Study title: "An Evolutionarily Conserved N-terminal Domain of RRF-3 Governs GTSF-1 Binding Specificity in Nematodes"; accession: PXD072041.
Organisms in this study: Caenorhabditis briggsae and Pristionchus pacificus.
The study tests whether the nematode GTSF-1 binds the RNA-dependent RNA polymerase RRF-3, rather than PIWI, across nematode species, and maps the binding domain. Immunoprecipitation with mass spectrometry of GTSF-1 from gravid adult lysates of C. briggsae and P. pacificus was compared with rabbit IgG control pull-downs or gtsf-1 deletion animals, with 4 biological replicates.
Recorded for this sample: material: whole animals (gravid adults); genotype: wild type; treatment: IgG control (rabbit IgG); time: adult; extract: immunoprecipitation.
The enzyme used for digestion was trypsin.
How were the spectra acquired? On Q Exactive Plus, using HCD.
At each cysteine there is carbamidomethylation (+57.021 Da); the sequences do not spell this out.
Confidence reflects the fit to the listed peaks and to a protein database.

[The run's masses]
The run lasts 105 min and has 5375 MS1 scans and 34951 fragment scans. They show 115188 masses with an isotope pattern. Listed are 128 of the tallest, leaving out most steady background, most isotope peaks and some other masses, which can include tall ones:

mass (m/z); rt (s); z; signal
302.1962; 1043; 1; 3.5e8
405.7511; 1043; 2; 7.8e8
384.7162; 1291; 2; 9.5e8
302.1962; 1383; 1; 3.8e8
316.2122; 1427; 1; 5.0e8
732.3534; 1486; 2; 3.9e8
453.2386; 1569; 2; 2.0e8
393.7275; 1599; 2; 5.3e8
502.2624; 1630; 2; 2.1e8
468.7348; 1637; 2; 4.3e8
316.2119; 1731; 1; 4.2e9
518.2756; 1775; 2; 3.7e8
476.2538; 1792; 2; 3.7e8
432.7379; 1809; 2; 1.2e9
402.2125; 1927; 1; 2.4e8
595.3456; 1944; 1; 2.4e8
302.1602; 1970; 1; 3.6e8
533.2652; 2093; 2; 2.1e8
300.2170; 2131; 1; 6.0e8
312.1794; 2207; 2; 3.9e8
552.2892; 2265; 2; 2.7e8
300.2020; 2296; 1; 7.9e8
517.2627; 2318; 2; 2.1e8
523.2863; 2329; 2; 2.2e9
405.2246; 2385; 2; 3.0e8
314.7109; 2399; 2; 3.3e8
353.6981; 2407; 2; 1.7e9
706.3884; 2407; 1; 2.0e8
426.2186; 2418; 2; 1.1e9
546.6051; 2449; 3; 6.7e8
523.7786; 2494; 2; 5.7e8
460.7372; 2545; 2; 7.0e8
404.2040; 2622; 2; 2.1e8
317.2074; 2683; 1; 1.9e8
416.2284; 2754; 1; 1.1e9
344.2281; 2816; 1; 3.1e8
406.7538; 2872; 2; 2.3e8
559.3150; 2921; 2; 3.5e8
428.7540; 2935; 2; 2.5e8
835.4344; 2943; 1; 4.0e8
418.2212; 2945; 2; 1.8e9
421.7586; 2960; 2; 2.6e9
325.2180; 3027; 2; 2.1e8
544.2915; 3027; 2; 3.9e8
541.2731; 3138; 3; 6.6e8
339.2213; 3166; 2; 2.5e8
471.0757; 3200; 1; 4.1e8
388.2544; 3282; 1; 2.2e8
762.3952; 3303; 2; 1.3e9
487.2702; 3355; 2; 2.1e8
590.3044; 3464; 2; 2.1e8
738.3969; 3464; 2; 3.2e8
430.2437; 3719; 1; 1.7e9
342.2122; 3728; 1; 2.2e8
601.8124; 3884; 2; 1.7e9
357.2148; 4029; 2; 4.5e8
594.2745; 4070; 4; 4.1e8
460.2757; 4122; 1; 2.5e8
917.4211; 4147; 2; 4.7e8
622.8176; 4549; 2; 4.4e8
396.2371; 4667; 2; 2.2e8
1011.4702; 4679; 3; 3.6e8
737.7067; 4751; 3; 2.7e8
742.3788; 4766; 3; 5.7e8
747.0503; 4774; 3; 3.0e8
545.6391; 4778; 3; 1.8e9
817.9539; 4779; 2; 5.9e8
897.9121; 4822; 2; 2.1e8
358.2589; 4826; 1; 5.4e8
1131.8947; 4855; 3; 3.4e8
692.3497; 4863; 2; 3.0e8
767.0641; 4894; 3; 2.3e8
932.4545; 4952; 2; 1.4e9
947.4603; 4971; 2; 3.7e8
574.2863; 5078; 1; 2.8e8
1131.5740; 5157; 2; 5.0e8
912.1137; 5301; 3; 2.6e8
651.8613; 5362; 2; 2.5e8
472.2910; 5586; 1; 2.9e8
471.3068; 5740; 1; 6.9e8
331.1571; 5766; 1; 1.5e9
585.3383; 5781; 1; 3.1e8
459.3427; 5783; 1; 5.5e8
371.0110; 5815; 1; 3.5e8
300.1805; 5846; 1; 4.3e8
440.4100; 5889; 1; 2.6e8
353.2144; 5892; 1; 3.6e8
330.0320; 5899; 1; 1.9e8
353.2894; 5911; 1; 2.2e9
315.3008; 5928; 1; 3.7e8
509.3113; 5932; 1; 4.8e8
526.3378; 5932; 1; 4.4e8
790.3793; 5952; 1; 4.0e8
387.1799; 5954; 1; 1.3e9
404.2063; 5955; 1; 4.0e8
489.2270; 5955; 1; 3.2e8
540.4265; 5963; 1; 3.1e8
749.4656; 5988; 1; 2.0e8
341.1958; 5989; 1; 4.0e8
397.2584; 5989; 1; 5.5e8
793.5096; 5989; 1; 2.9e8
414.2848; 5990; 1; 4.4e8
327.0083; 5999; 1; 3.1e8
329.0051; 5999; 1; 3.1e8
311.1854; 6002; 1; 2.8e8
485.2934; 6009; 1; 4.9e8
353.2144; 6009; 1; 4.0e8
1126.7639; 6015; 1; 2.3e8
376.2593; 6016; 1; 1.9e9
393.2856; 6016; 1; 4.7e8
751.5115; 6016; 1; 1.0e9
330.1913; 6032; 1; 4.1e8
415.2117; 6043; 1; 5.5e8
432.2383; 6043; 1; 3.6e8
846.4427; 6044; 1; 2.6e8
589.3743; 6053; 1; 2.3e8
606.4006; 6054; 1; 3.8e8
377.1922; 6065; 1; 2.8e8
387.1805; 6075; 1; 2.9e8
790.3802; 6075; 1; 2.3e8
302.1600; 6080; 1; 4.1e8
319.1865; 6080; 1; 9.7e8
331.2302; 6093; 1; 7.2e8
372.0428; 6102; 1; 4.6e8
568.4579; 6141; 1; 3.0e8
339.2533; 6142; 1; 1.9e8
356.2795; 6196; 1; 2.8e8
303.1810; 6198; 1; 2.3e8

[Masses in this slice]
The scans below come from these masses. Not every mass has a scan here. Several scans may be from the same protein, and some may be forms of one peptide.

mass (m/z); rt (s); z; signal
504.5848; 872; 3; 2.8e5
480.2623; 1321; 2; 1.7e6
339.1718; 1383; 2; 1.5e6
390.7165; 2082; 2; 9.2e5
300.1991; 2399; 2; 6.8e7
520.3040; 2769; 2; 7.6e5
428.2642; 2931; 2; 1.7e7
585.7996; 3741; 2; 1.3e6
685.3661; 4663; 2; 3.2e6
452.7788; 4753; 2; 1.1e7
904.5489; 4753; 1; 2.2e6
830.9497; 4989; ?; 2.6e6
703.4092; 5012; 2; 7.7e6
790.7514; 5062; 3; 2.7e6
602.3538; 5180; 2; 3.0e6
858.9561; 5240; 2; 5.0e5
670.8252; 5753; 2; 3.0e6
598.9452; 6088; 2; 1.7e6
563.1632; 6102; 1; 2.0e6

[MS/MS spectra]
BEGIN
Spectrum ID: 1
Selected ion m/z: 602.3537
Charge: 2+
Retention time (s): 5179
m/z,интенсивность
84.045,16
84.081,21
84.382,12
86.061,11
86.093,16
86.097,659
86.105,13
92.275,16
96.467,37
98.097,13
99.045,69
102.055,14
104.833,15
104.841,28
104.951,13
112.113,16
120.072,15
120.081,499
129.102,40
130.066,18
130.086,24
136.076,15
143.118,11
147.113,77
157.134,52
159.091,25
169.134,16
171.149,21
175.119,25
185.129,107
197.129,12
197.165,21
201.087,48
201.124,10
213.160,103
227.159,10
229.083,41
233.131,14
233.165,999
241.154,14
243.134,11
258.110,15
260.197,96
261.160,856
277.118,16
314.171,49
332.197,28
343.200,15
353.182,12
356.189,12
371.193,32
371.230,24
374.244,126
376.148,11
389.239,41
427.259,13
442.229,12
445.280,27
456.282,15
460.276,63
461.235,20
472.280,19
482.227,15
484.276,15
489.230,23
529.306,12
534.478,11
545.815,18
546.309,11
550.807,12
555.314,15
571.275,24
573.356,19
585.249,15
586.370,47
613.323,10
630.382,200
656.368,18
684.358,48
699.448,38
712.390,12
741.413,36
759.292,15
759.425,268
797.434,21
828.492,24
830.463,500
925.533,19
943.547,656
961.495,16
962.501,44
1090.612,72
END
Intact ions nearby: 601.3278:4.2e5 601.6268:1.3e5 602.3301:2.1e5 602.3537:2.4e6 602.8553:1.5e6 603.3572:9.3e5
Peptide call: LFLAEGLAELK 99%
From: Eukaryotic translation initiation factor 3 subunit H (WBGene00092356, A0A2A6CCD3, Pristionchus pacificus)
What each peak is:
233.17: a2
261.16: b2
86.10: immonium L/I
943.55: y9
830.46: y8
120.08: immonium F
759.43: y7
630.38: y6
374.24: b3
185.13: internal LA
260.20: y2
147.11: y1
1090.61: y10
460.28: y4
157.13: internal LA-CO
314.17: internal LAE
201.09: internal AE
389.24: y3
129.10: y1-H2O
741.41: y7-H2O
371.19: internal LAEG
332.20: internal FLA
445.28: b4
371.23: y3-H2O
130.09: y1-NH3
84.08: immonium K-NH3
925.53: y9-H2O
472.28: y9(2+)
573.36: y5
545.82: y10(2+)
84.05: immonium E-H2O
258.11: internal AEG
102.06: immonium E
243.13: internal EL

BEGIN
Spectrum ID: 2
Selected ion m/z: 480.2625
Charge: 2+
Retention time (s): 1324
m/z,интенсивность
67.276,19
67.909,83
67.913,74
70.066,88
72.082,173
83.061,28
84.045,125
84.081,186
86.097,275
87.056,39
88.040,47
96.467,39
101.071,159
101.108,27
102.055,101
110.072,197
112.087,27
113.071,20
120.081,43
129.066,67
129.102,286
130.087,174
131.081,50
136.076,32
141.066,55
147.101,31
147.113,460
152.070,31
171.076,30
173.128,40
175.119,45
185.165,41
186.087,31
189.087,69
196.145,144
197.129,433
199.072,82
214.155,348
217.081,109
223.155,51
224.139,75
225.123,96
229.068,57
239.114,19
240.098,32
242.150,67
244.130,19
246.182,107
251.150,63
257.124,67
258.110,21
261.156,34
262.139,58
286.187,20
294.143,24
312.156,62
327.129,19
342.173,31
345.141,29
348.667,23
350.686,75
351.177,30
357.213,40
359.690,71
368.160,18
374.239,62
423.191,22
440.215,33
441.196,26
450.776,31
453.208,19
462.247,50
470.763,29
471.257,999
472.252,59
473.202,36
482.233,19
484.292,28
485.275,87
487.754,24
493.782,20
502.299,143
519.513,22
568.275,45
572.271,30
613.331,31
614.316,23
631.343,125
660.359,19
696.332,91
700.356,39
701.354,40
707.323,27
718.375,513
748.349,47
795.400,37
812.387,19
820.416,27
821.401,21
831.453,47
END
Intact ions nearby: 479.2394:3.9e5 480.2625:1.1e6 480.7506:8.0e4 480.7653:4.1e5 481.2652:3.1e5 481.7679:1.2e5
Peptide call: QLSEQQVK 99%
From: Mua-3 (WBGene00090464, A0A2A6BRB5, Pristionchus pacificus)
What each peak is:
471.26: prec-H2O(2+)
718.38: y6
147.11: y1
214.16: a2
129.10: y1-H2O
86.10: immonium L/I
84.08: immonium K-NH3
130.09: y1-NH3
72.08: immonium V
101.07: a1
502.30: y4
631.34: y5
84.05: immonium E-H2O
217.08: internal SE
246.18: y2
102.06: immonium E
225.12: b2-NH3
696.33: b6-H2O
485.28: y4-NH3
199.07: internal SE-H2O
224.14: b2-H2O
350.69: y6-H2O(2+)
359.69: y6(2+)
189.09: internal SE-CO
242.15: b2
257.12: internal QQ
374.24: y3
312.16: b3-NH3
831.45: y7
568.28: b5-H2O
357.21: y3-NH3
701.35: y6-NH3
700.36: y6-H2O
795.40: b7-H2O
473.20: internal SEQQ
440.22: b4-H2O
240.10: internal EQ-H2O
613.33: y5-H2O
351.18: y6-NH3(2+)
345.14: internal SEQ
484.29: y4-H2O
101.11: immonium K
441.20: b4-NH3
614.32: y5-NH3
258.11: internal EQ
327.13: internal SEQ-H2O

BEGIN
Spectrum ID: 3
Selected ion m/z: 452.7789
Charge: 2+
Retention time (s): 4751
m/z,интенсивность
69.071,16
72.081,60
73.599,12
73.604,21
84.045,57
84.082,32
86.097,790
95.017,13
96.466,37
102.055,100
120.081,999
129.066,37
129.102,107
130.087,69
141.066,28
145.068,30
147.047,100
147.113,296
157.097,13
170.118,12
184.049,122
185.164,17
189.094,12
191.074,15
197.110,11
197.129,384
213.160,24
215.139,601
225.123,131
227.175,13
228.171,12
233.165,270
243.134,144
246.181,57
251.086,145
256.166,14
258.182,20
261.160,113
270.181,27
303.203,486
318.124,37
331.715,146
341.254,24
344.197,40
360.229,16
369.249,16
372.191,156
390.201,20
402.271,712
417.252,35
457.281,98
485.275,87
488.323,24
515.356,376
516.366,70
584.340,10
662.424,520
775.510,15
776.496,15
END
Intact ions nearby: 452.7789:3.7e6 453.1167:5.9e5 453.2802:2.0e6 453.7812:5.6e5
Peptide call: ELFIVGVK 99%
From: 40S ribosomal protein S7 (rps-7, C8CLU7, Pristionchus pacificus)
What each peak is:
120.08: immonium F
86.10: immonium L/I
402.27: y4
215.14: a2
662.42: y6
303.20: y3
515.36: y5
147.11: y1
233.17: internal LF-CO
372.19: b3-H2O
331.72: y6(2+)
243.13: b2
225.12: b2-H2O
261.16: internal LF
129.10: y1-H2O
102.06: a1
485.28: b4-H2O
130.09: y1-NH3
72.08: immonium V
246.18: y2
84.05: immonium E-H2O
417.25: internal FIVG
84.08: immonium K-NH3
270.18: internal IVG
213.16: internal IV
390.20: b3
258.18: y5(2+)
185.16: internal IV-CO
360.23: internal FIV
369.25: internal IVGV
775.51: y7
256.17: internal VGV
157.10: internal VG
228.17: y2-H2O
584.34: b5-H2O

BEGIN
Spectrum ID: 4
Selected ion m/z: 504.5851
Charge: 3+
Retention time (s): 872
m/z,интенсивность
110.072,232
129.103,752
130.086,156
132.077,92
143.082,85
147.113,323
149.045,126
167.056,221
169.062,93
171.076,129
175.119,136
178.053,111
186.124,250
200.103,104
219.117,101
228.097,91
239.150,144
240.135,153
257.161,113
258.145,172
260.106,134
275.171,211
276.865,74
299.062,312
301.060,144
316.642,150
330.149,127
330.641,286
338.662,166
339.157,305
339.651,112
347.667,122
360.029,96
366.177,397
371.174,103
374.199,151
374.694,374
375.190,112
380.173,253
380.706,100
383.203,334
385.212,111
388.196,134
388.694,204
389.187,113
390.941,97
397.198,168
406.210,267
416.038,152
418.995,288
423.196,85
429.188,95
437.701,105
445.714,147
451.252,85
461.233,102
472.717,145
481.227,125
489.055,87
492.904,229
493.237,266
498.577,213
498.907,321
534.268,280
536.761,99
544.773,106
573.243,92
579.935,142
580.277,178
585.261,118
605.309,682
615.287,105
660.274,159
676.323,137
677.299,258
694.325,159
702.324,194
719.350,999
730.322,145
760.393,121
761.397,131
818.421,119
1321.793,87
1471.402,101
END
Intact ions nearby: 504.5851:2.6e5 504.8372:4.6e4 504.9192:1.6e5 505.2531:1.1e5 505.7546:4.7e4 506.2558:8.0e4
Peptide call: QKHDANVNAQMQK 99%
From: Eukaryotic translation initiation factor 3 subunit H (WBGene00092356, A0A2A6CCD3, Pristionchus pacificus)
What each peak is:
719.35: y6
129.10: y1-H2O
605.31: y5
147.11: y1
498.91: prec-NH3(3+)
339.16: b6-NH3(2+)
534.27: y4
406.21: y3
677.30: b6-NH3
110.07: immonium H
498.58: prec-H2O(3+)
275.17: y2
388.69: b7-NH3(2+)
702.32: y6-NH3
580.28: b5
258.15: y2-NH3
397.20: b7(2+)
338.66: b6-H2O(2+)
694.33: b6
130.09: y1-NH3
240.14: b2-NH3
445.71: b8-NH3(2+)
239.15: b2-H2O
676.32: b6-H2O
388.20: b7-H2O(2+)
260.11: internal QM
481.23: b9-NH3(2+)
347.67: b6(2+)
818.42: y7
257.16: b2
389.19: y3-NH3
544.77: b10-H2O(2+)
200.10: internal AQ

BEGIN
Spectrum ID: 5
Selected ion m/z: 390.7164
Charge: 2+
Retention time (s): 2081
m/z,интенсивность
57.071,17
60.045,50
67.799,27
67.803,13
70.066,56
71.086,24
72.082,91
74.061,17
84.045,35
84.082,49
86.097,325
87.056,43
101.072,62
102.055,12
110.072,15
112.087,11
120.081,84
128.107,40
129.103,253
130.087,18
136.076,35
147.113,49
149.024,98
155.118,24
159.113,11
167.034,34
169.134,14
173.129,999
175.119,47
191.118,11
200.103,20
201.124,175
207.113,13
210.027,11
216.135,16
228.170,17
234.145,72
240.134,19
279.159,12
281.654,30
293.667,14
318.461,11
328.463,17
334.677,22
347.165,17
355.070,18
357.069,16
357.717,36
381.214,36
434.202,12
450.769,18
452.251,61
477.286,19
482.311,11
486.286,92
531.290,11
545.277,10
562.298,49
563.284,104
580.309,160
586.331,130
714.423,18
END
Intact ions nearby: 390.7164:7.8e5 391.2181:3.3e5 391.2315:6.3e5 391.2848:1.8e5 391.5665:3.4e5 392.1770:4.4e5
Peptide call: SIQAFSK 90%
From: Eukaryotic translation initiation factor 3 subunit H (WBGene00092356, A0A2A6CCD3, Pristionchus pacificus)
What each peak is:
173.13: a2
86.10: immonium L/I
129.10: y1-H2O
201.12: b2
580.31: y5
563.28: y5-NH3
120.08: immonium F
234.15: y2
101.07: immonium Q
452.25: y4
60.05: a1
562.30: y5-H2O
84.08: immonium K-NH3
147.11: y1
381.21: y3
84.05: immonium Q-NH3
281.65: y5-H2O(2+)
200.10: internal QA
130.09: y1-NH3
216.14: y2-H2O
434.20: internal QAFS

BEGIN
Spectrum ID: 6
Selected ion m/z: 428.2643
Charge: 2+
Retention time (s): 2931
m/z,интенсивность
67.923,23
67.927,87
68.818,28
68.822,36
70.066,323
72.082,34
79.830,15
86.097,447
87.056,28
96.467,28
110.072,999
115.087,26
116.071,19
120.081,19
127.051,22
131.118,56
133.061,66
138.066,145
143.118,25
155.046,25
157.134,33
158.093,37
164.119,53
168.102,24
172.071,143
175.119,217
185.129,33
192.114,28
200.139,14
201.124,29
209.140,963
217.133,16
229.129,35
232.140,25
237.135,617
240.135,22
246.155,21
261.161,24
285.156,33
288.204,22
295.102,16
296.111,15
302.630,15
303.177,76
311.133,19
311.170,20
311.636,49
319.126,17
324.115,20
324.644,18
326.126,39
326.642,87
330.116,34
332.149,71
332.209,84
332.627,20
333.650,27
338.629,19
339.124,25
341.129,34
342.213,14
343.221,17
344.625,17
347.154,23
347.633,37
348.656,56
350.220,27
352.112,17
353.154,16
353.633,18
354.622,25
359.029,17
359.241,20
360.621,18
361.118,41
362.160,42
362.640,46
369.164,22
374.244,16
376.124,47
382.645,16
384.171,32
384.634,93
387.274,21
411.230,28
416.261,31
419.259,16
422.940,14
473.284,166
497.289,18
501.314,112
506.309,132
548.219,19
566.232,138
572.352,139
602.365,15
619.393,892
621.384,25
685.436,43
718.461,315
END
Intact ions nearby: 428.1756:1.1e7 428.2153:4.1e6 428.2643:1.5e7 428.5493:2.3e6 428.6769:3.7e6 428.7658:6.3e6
Peptide call: HVLFIAR 99%
From: 40S ribosomal protein S7 (rps-7, C8CLU7, Pristionchus pacificus)
What each peak is:
110.07: immonium H
209.14: a2
619.39: y5
237.14: b2
86.10: immonium L/I
718.46: y6
175.12: y1
506.31: y4
332.21: b3-H2O
158.09: y1-NH3
229.13: y2-NH3
72.08: immonium V
157.13: internal IA-CO
185.13: internal IA
350.22: b3
261.16: internal LF
246.16: y2
359.24: y3
120.08: immonium F
497.29: b4
419.26: prec-H2O(2+)
374.24: internal LFI
602.37: y5-NH3
342.21: y3-NH3
Probable co-eluting peptide: GEHGGAGPFGLAGR [z=3] - y2 232.14, y3 303.18, y4 416.26, y5 473.28, b7 566.23

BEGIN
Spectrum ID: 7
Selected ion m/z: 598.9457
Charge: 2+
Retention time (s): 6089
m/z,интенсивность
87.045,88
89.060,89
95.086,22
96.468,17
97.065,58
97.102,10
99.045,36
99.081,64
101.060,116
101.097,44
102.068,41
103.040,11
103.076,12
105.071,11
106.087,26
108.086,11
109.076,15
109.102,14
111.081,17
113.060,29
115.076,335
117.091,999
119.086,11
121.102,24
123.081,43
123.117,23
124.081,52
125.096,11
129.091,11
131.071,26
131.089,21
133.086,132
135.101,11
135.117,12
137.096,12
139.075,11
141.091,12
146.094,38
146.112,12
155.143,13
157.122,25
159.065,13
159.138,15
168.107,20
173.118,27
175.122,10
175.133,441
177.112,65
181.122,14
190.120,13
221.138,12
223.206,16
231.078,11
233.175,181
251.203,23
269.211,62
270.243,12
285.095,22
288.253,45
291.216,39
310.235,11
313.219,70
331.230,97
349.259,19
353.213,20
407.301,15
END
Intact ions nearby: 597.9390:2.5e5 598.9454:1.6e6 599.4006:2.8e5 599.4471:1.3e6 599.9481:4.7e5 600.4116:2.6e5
Peptide call: no confident match

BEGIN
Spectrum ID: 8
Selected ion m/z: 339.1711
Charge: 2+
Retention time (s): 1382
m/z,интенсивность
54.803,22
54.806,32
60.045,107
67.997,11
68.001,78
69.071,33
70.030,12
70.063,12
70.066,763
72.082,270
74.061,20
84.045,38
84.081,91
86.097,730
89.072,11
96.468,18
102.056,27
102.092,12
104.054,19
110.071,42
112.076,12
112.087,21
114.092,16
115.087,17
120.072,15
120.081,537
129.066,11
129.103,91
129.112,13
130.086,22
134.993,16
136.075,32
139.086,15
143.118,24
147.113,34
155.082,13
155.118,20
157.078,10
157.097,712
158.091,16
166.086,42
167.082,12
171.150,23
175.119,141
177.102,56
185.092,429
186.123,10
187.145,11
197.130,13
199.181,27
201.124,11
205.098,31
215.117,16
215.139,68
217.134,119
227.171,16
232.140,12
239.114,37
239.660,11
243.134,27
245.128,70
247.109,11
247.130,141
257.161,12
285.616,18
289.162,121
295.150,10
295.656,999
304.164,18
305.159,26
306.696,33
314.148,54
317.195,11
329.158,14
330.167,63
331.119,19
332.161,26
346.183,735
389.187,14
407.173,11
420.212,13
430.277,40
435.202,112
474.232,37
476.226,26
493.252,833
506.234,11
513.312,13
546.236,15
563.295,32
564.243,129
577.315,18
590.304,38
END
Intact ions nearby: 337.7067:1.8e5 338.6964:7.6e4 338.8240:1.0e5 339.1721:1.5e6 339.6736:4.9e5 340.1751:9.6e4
Peptide call: SPFGGGR 85%
What each peak is:
295.66: y6(2+)
493.25: y5
70.07: immonium P
346.18: y4
157.10: a2
120.08: immonium F
185.09: b2
175.12: y1
247.13: y5(2+)
289.16: y3
217.13: internal PF-CO
60.05: a1
245.13: internal PF
330.17: prec-H2O(2+)
177.10: internal FG-CO
314.15: b3-H2O
590.30: y6
205.10: internal FG
476.23: y5-NH3
332.16: b3
112.09: immonium R-NH3
304.16: a3
158.09: y1-NH3
329.16: y4-NH3
389.19: b4
129.11: immonium R
167.08: b2-H2O
232.14: y2

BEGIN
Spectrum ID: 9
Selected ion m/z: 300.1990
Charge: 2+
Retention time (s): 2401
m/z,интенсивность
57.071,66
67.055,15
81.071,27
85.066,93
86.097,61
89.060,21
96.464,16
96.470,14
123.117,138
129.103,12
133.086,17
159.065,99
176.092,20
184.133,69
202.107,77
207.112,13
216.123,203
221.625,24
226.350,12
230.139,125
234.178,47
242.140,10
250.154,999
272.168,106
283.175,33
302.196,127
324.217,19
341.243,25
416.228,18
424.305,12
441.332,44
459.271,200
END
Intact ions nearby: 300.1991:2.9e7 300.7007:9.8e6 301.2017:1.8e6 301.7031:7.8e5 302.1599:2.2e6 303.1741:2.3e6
Peptide call: unassigned

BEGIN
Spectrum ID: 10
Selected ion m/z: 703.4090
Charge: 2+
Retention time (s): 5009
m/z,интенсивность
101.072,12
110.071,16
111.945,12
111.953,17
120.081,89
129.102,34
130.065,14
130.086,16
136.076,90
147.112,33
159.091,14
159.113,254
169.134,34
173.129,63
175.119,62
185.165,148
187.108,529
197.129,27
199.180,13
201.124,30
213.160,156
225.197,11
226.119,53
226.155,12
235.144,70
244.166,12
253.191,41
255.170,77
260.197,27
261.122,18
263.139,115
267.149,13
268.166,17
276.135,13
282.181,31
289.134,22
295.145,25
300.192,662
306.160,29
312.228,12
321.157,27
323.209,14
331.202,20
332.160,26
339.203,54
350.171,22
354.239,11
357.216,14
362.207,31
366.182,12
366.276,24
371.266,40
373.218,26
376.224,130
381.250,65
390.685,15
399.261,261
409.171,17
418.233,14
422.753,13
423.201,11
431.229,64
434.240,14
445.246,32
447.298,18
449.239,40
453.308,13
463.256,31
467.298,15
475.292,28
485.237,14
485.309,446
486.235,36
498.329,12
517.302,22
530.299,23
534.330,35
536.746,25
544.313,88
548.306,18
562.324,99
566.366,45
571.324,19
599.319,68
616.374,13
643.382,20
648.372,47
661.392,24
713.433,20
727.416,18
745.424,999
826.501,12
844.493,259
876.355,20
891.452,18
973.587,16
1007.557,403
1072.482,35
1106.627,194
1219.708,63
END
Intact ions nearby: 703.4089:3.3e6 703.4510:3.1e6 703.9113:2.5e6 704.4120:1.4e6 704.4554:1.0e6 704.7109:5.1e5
Peptide call: SVIVYVPYPQLK 99%
From: 40S ribosomal protein S7 (rps-7, C8CLU7, Pristionchus pacificus)
What each peak is:
745.42: y6
300.19: b3
187.11: b2
485.31: y4
1007.56: y8
399.26: b4
844.49: y7
159.11: a2
1106.63: y9
213.16: internal VI
185.17: internal VI-CO
376.22: internal IVY
263.14: internal VY
562.32: b5
136.08: immonium Y
544.31: b5-H2O
235.14: internal VY-CO
599.32: internal PYPQL
381.25: b4-H2O
1219.71: y10
339.20: internal PQL
226.12: internal PQ
648.37: y5
371.27: a4
486.24: internal PYPQ
534.33: a5
169.13: internal VP-CO
129.10: y1-H2O
147.11: y1
282.18: b3-H2O
362.21: internal VYV
475.29: internal VIVY
197.13: internal VP
260.20: y2
373.22: y6(2+)
661.39: b6
643.38: b6-H2O
261.12: internal PY
130.09: y1-NH3
467.30: y4-H2O
422.75: y7(2+)
312.23: internal VIV
101.07: immonium Q

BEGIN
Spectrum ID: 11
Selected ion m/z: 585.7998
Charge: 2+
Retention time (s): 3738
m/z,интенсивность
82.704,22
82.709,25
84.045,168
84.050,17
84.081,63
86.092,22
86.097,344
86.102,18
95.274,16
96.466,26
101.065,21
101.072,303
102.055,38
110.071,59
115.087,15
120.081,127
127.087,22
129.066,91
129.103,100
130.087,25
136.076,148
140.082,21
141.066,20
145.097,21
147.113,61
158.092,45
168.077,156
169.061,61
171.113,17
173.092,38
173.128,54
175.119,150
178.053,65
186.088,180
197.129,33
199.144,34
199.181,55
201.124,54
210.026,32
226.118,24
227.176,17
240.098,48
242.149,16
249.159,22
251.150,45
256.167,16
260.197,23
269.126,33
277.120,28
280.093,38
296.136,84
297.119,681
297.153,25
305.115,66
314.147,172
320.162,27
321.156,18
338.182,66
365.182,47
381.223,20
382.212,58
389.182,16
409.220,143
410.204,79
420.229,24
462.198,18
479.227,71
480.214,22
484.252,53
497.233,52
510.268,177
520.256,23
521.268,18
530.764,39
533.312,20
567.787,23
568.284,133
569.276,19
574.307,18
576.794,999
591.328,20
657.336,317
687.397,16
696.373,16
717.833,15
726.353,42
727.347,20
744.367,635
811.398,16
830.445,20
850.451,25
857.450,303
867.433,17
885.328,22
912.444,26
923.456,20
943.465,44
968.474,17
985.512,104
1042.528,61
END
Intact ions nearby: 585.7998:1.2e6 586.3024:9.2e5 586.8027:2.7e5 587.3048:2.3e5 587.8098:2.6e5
Peptide call: QGQLSFTAYR 99%
From: Eukaryotic translation initiation factor 3 subunit H (WBGene00092356, A0A2A6CCD3, Pristionchus pacificus)
What each peak is:
576.79: prec-H2O(2+)
297.12: b3-NH3
744.37: y6
86.10: immonium L/I
657.34: y5
101.07: a1
857.45: y7
186.09: b2
510.27: y4
314.15: b3
84.05: immonium Q-NH3
168.08: b2-H2O
175.12: y1
136.08: immonium Y
409.22: y3
120.08: immonium F
985.51: y8
296.14: b3-H2O
410.20: b4-NH3
338.18: y2
169.06: b2-NH3
1042.53: y9
173.13: internal LS-CO
201.12: internal LS
484.25: y8-H2O(2+)
497.23: b5-NH3
158.09: a2
726.35: y6-H2O
173.09: internal TA
320.16: y5-H2O(2+)
145.10: internal TA-CO
727.35: y6-NH3
321.16: y2-NH3
242.15: internal QL

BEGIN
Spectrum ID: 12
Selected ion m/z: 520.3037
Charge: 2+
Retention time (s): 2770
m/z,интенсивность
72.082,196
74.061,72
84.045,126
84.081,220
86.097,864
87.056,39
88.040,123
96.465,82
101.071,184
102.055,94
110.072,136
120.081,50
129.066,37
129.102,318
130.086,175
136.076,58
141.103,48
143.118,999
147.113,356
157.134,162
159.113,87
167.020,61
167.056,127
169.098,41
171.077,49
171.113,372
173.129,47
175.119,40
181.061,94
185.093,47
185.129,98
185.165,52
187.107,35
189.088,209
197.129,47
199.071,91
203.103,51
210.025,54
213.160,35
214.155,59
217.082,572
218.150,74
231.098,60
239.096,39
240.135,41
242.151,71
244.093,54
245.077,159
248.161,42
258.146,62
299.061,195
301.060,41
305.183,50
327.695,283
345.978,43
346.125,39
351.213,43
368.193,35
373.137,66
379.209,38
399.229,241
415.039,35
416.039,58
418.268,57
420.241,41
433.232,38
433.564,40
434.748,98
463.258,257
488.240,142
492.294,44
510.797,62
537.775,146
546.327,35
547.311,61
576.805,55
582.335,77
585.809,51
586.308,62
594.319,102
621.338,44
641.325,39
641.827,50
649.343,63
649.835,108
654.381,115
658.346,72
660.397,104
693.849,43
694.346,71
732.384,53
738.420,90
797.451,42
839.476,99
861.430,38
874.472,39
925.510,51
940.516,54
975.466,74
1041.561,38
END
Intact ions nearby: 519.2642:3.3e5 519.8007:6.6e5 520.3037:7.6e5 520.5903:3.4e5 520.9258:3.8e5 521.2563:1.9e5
Peptide call: LGAHLELGTK with an M+1 precursor 99%
From: Eukaryotic translation initiation factor 3 subunit H (WBGene00092356, A0A2A6CCD3, Pristionchus pacificus)
What each peak is:
143.12: a2
86.10: immonium L/I
171.11: b2
147.11: y1
129.10: y1-H2O
463.26: y9(2+)
399.23: y7(2+)
84.08: immonium K-NH3
130.09: y1-NH3
110.07: immonium H
84.05: immonium E-H2O
660.40: y6
434.75: y8(2+)
102.06: immonium E
74.06: immonium T
242.15: b3
510.80: prec-H2O(2+)
547.31: y5
214.16: a3
418.27: y4
925.51: y9
305.18: y3
492.29: b5
621.34: b6
351.21: a4
248.16: y2
797.45: y7
874.47: b9-H2O
379.21: b4

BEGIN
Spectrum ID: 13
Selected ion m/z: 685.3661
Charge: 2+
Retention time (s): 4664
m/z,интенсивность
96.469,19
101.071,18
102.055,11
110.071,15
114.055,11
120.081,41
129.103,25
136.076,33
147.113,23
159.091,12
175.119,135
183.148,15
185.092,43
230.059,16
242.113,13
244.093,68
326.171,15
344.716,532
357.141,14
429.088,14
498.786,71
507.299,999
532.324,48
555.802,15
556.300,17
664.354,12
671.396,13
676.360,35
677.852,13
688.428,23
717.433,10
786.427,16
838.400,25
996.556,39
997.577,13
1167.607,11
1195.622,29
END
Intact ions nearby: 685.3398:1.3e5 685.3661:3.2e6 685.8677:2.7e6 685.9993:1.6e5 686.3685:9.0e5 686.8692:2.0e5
Peptide call: (ac)-AAGDPIDRPFLR 98%
From: Mua-3 (WBGene00090464, A0A2A6BRB5, Pristionchus pacificus)
What each peak is:
507.30: y8(2+)
175.12: y1
498.79: y8-NH3(2+)
244.09: internal AGD
532.32: y4
185.09: b2
120.08: immonium F
996.56: y8-NH3
676.36: prec-H2O(2+)
1195.62: b11
838.40: b8
688.43: y5
556.30: y9-NH3(2+)
786.43: y6-NH3
326.17: internal DPI
555.80: y9-H2O(2+)
357.14: b4
242.11: b3
671.40: y5-NH3
114.06: b1

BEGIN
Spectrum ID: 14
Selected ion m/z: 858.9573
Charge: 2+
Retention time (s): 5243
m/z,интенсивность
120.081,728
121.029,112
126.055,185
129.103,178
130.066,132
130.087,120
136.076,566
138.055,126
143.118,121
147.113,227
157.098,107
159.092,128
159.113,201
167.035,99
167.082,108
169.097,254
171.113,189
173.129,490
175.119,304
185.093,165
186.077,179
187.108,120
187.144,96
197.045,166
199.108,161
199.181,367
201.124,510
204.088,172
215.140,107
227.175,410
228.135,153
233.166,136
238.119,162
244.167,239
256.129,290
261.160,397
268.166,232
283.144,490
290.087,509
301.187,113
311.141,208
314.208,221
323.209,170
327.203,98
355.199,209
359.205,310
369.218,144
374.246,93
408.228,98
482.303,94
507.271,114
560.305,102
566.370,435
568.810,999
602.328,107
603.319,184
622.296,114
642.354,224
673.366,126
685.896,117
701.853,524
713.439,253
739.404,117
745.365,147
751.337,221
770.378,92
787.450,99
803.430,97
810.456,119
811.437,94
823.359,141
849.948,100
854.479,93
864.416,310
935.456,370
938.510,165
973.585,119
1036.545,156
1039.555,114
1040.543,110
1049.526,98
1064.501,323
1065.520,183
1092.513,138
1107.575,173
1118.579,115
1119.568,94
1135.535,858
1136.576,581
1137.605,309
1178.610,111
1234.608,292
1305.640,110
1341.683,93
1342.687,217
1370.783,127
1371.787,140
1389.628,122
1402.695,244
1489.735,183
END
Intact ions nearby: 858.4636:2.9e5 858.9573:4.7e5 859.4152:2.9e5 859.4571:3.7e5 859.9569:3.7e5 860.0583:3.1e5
Peptide call: LLSPAVAEALEDNFAR with an M+1 precursor 99%
From: Eukaryotic translation initiation factor 3 subunit H (WBGene00092356, A0A2A6CCD3, Pristionchus pacificus)
What each peak is:
1135.54: y10
120.08: immonium F
701.85: y13(2+)
227.18: b2
935.46: y8
199.18: a2
1064.50: y9
864.42: y7
175.12: y1
1234.61: y11
256.13: internal SPA
1402.70: y13
268.17: internal PAV
314.21: b3
751.34: y6
355.20: internal SPAV
1489.74: y14
238.12: internal SPA-H2O
745.37: y14(2+)
622.30: y5
507.27: y4
1305.64: y12
849.95: prec-NH3(2+)
482.30: b5

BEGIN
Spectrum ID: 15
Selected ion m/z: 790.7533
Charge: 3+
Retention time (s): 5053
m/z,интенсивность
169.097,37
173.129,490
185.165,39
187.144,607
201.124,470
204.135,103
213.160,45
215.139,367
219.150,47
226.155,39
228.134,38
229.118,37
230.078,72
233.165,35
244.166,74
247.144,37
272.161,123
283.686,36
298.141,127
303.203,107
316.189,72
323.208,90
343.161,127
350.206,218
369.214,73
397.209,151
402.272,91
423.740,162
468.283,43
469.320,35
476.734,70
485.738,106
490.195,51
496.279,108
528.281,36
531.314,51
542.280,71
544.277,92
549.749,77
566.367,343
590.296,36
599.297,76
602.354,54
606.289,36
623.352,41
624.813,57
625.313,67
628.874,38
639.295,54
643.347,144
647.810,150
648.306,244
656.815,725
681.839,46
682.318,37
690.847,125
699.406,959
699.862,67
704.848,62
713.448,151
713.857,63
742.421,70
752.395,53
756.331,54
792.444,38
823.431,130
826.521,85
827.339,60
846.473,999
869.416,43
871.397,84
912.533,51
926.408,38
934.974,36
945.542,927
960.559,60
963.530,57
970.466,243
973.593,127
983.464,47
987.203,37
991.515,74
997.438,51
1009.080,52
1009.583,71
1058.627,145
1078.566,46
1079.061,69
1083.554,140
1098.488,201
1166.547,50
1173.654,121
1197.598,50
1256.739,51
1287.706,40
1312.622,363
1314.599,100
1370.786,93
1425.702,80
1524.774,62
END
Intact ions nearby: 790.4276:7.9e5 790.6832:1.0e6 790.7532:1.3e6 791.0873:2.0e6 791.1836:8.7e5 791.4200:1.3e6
Peptide call: TLTAVHEAM(ox)LNDIVFPAEVVGK 99%
From: 40S ribosomal protein S7 (rps-7, C8CLU7, Pristionchus pacificus)
What each peak is:
846.47: y8
699.41: y7
945.54: y9
656.82: b12(2+)
187.14: a2
201.12: internal DI-CO
215.14: b2
1312.62: b12
648.31: b12-NH3(2+)
970.47: b9
350.21: y7(2+)
423.74: y8(2+)
397.21: internal PAEV
647.81: b12-H2O(2+)
1058.63: y10
1083.55: b10
823.43: b8
298.14: internal PAE
343.16: internal LND
272.16: internal TAV
1173.65: y11
496.28: internal PAEVV
303.20: y3
485.74: b9(2+)
204.14: y2
402.27: y4
1425.70: b13
599.30: b11(2+)
369.21: b4-H2O
316.19: b3
230.08: internal ND
542.28: b10(2+)
476.73: b9-H2O(2+)
1079.06: y20(2+) isotope
1524.77: b14
704.85: b13-NH3(2+)
602.35: y6
752.40: b7
490.20: internal M(ox)LND
531.31: y5
1197.60: b11
219.15: internal VF-CO
1078.57: y20(2+)
213.16: internal IV
468.28: b5-H2O
623.35: b6
1287.71: y12
185.17: internal IV-CO
228.13: internal LN
247.14: internal VF
229.12: internal DI
169.10: internal PA
590.30: b11-H2O(2+)

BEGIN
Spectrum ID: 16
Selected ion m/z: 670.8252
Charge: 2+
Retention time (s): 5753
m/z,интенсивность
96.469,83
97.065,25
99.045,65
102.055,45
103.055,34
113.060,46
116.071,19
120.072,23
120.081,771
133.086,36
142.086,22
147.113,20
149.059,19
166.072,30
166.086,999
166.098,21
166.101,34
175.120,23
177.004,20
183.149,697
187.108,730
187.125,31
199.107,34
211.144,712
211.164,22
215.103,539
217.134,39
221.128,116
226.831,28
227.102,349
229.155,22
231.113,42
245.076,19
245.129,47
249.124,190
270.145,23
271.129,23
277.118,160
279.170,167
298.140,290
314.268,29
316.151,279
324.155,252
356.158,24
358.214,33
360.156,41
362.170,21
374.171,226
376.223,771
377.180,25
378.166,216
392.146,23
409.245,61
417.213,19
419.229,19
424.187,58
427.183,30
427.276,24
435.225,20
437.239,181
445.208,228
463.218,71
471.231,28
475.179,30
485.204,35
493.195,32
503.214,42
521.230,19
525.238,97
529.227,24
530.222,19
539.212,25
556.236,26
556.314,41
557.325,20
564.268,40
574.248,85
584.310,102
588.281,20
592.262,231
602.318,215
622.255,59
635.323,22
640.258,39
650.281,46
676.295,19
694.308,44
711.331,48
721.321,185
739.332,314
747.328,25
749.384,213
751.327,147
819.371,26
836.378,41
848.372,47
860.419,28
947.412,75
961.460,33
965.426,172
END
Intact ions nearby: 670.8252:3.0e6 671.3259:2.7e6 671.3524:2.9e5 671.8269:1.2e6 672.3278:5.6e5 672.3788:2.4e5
Peptide call: DVTFEFPEPIF 99%
From: 40S ribosomal protein S7 (rps-7, C8CLU7, Pristionchus pacificus)
What each peak is:
166.09: y1
120.08: immonium F
376.22: y3
187.11: a2
211.14: internal PI
183.15: internal PI-CO
215.10: b2
227.10: internal PE
739.33: b6
298.14: b3-H2O
316.15: b3
324.16: internal PEP
592.26: b5
445.21: b4-H2O
374.17: internal EFP
378.17: internal TFE
602.32: y5
749.38: y6
249.12: internal TF
721.32: b6-H2O
437.24: internal PEPI
965.43: b8
279.17: y2
277.12: internal FE
221.13: internal TF-CO
584.31: y5-H2O
525.24: internal TFEF
574.25: b5-H2O
947.41: b8-H2O
463.22: b4
424.19: internal FEF
711.33: a6
245.13: internal FP
102.06: immonium E
503.21: internal EFPE
231.11: internal TF-H2O
360.16: internal TFE-H2O
836.38: b7
564.27: a5
217.13: internal FP-CO
199.11: internal PE-CO
358.21: y3-H2O
860.42: y7-H2O
356.16: internal EFP-H2O
435.23: a4

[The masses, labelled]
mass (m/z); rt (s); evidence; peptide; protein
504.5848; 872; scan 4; QKHDANVNAQMQK; Eukaryotic translation initiation factor 3 subunit H (A0A2A6CCD3)
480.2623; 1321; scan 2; QLSEQQVK; Mua-3 (A0A2A6BRB5)
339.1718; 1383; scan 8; SPFGGGR; -
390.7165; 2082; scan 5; SIQAFSK; Eukaryotic translation initiation factor 3 subunit H (A0A2A6CCD3)
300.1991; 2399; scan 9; unlabelled; -
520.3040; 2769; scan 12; LGAHLELGTK with an M+1 precursor; Eukaryotic translation initiation factor 3 subunit H (A0A2A6CCD3)
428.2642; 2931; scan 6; HVLFIAR; rps-7
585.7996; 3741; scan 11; QGQLSFTAYR; Eukaryotic translation initiation factor 3 subunit H (A0A2A6CCD3)
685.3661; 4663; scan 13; (ac)-AAGDPIDRPFLR; Mua-3 (A0A2A6BRB5)
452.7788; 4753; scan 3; ELFIVGVK; rps-7
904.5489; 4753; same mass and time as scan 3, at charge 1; ELFIVGVK; rps-7
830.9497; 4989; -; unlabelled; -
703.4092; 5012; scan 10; SVIVYVPYPQLK; rps-7
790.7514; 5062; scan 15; TLTAVHEAM(ox)LNDIVFPAEVVGK; rps-7
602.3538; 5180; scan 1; LFLAEGLAELK; Eukaryotic translation initiation factor 3 subunit H (A0A2A6CCD3)
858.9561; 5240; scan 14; LLSPAVAEALEDNFAR with an M+1 precursor; Eukaryotic translation initiation factor 3 subunit H (A0A2A6CCD3)
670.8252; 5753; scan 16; DVTFEFPEPIF; rps-7
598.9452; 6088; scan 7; unlabelled; -
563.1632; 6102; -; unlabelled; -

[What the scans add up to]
- Scans 1, 4, 5, 11, 12 and 14: 6 peptides of Eukaryotic translation initiation factor 3 subunit H (WBGene00092356, A0A2A6CCD3, Pristionchus pacificus). These scans cover residues 1251-1266, 2623-2632, 2694-2703, 2723-2729, 2735-2747 and 2810-2820 of its 2824 residues.
- Scans 2 and 13: 2 peptides of Mua-3 (WBGene00090464, A0A2A6BRB5, Pristionchus pacificus). These scans cover residues 4091-4102 and 4116-4123 of its 4579 residues.
- Scans 3, 6, 10, 15 and 16: 5 peptides of 40S ribosomal protein S7 (rps-7, C8CLU7, Pristionchus pacificus). These scans cover residues 42-49, 58-69, 90-96, 121-142 and 184-194 of its 194 residues.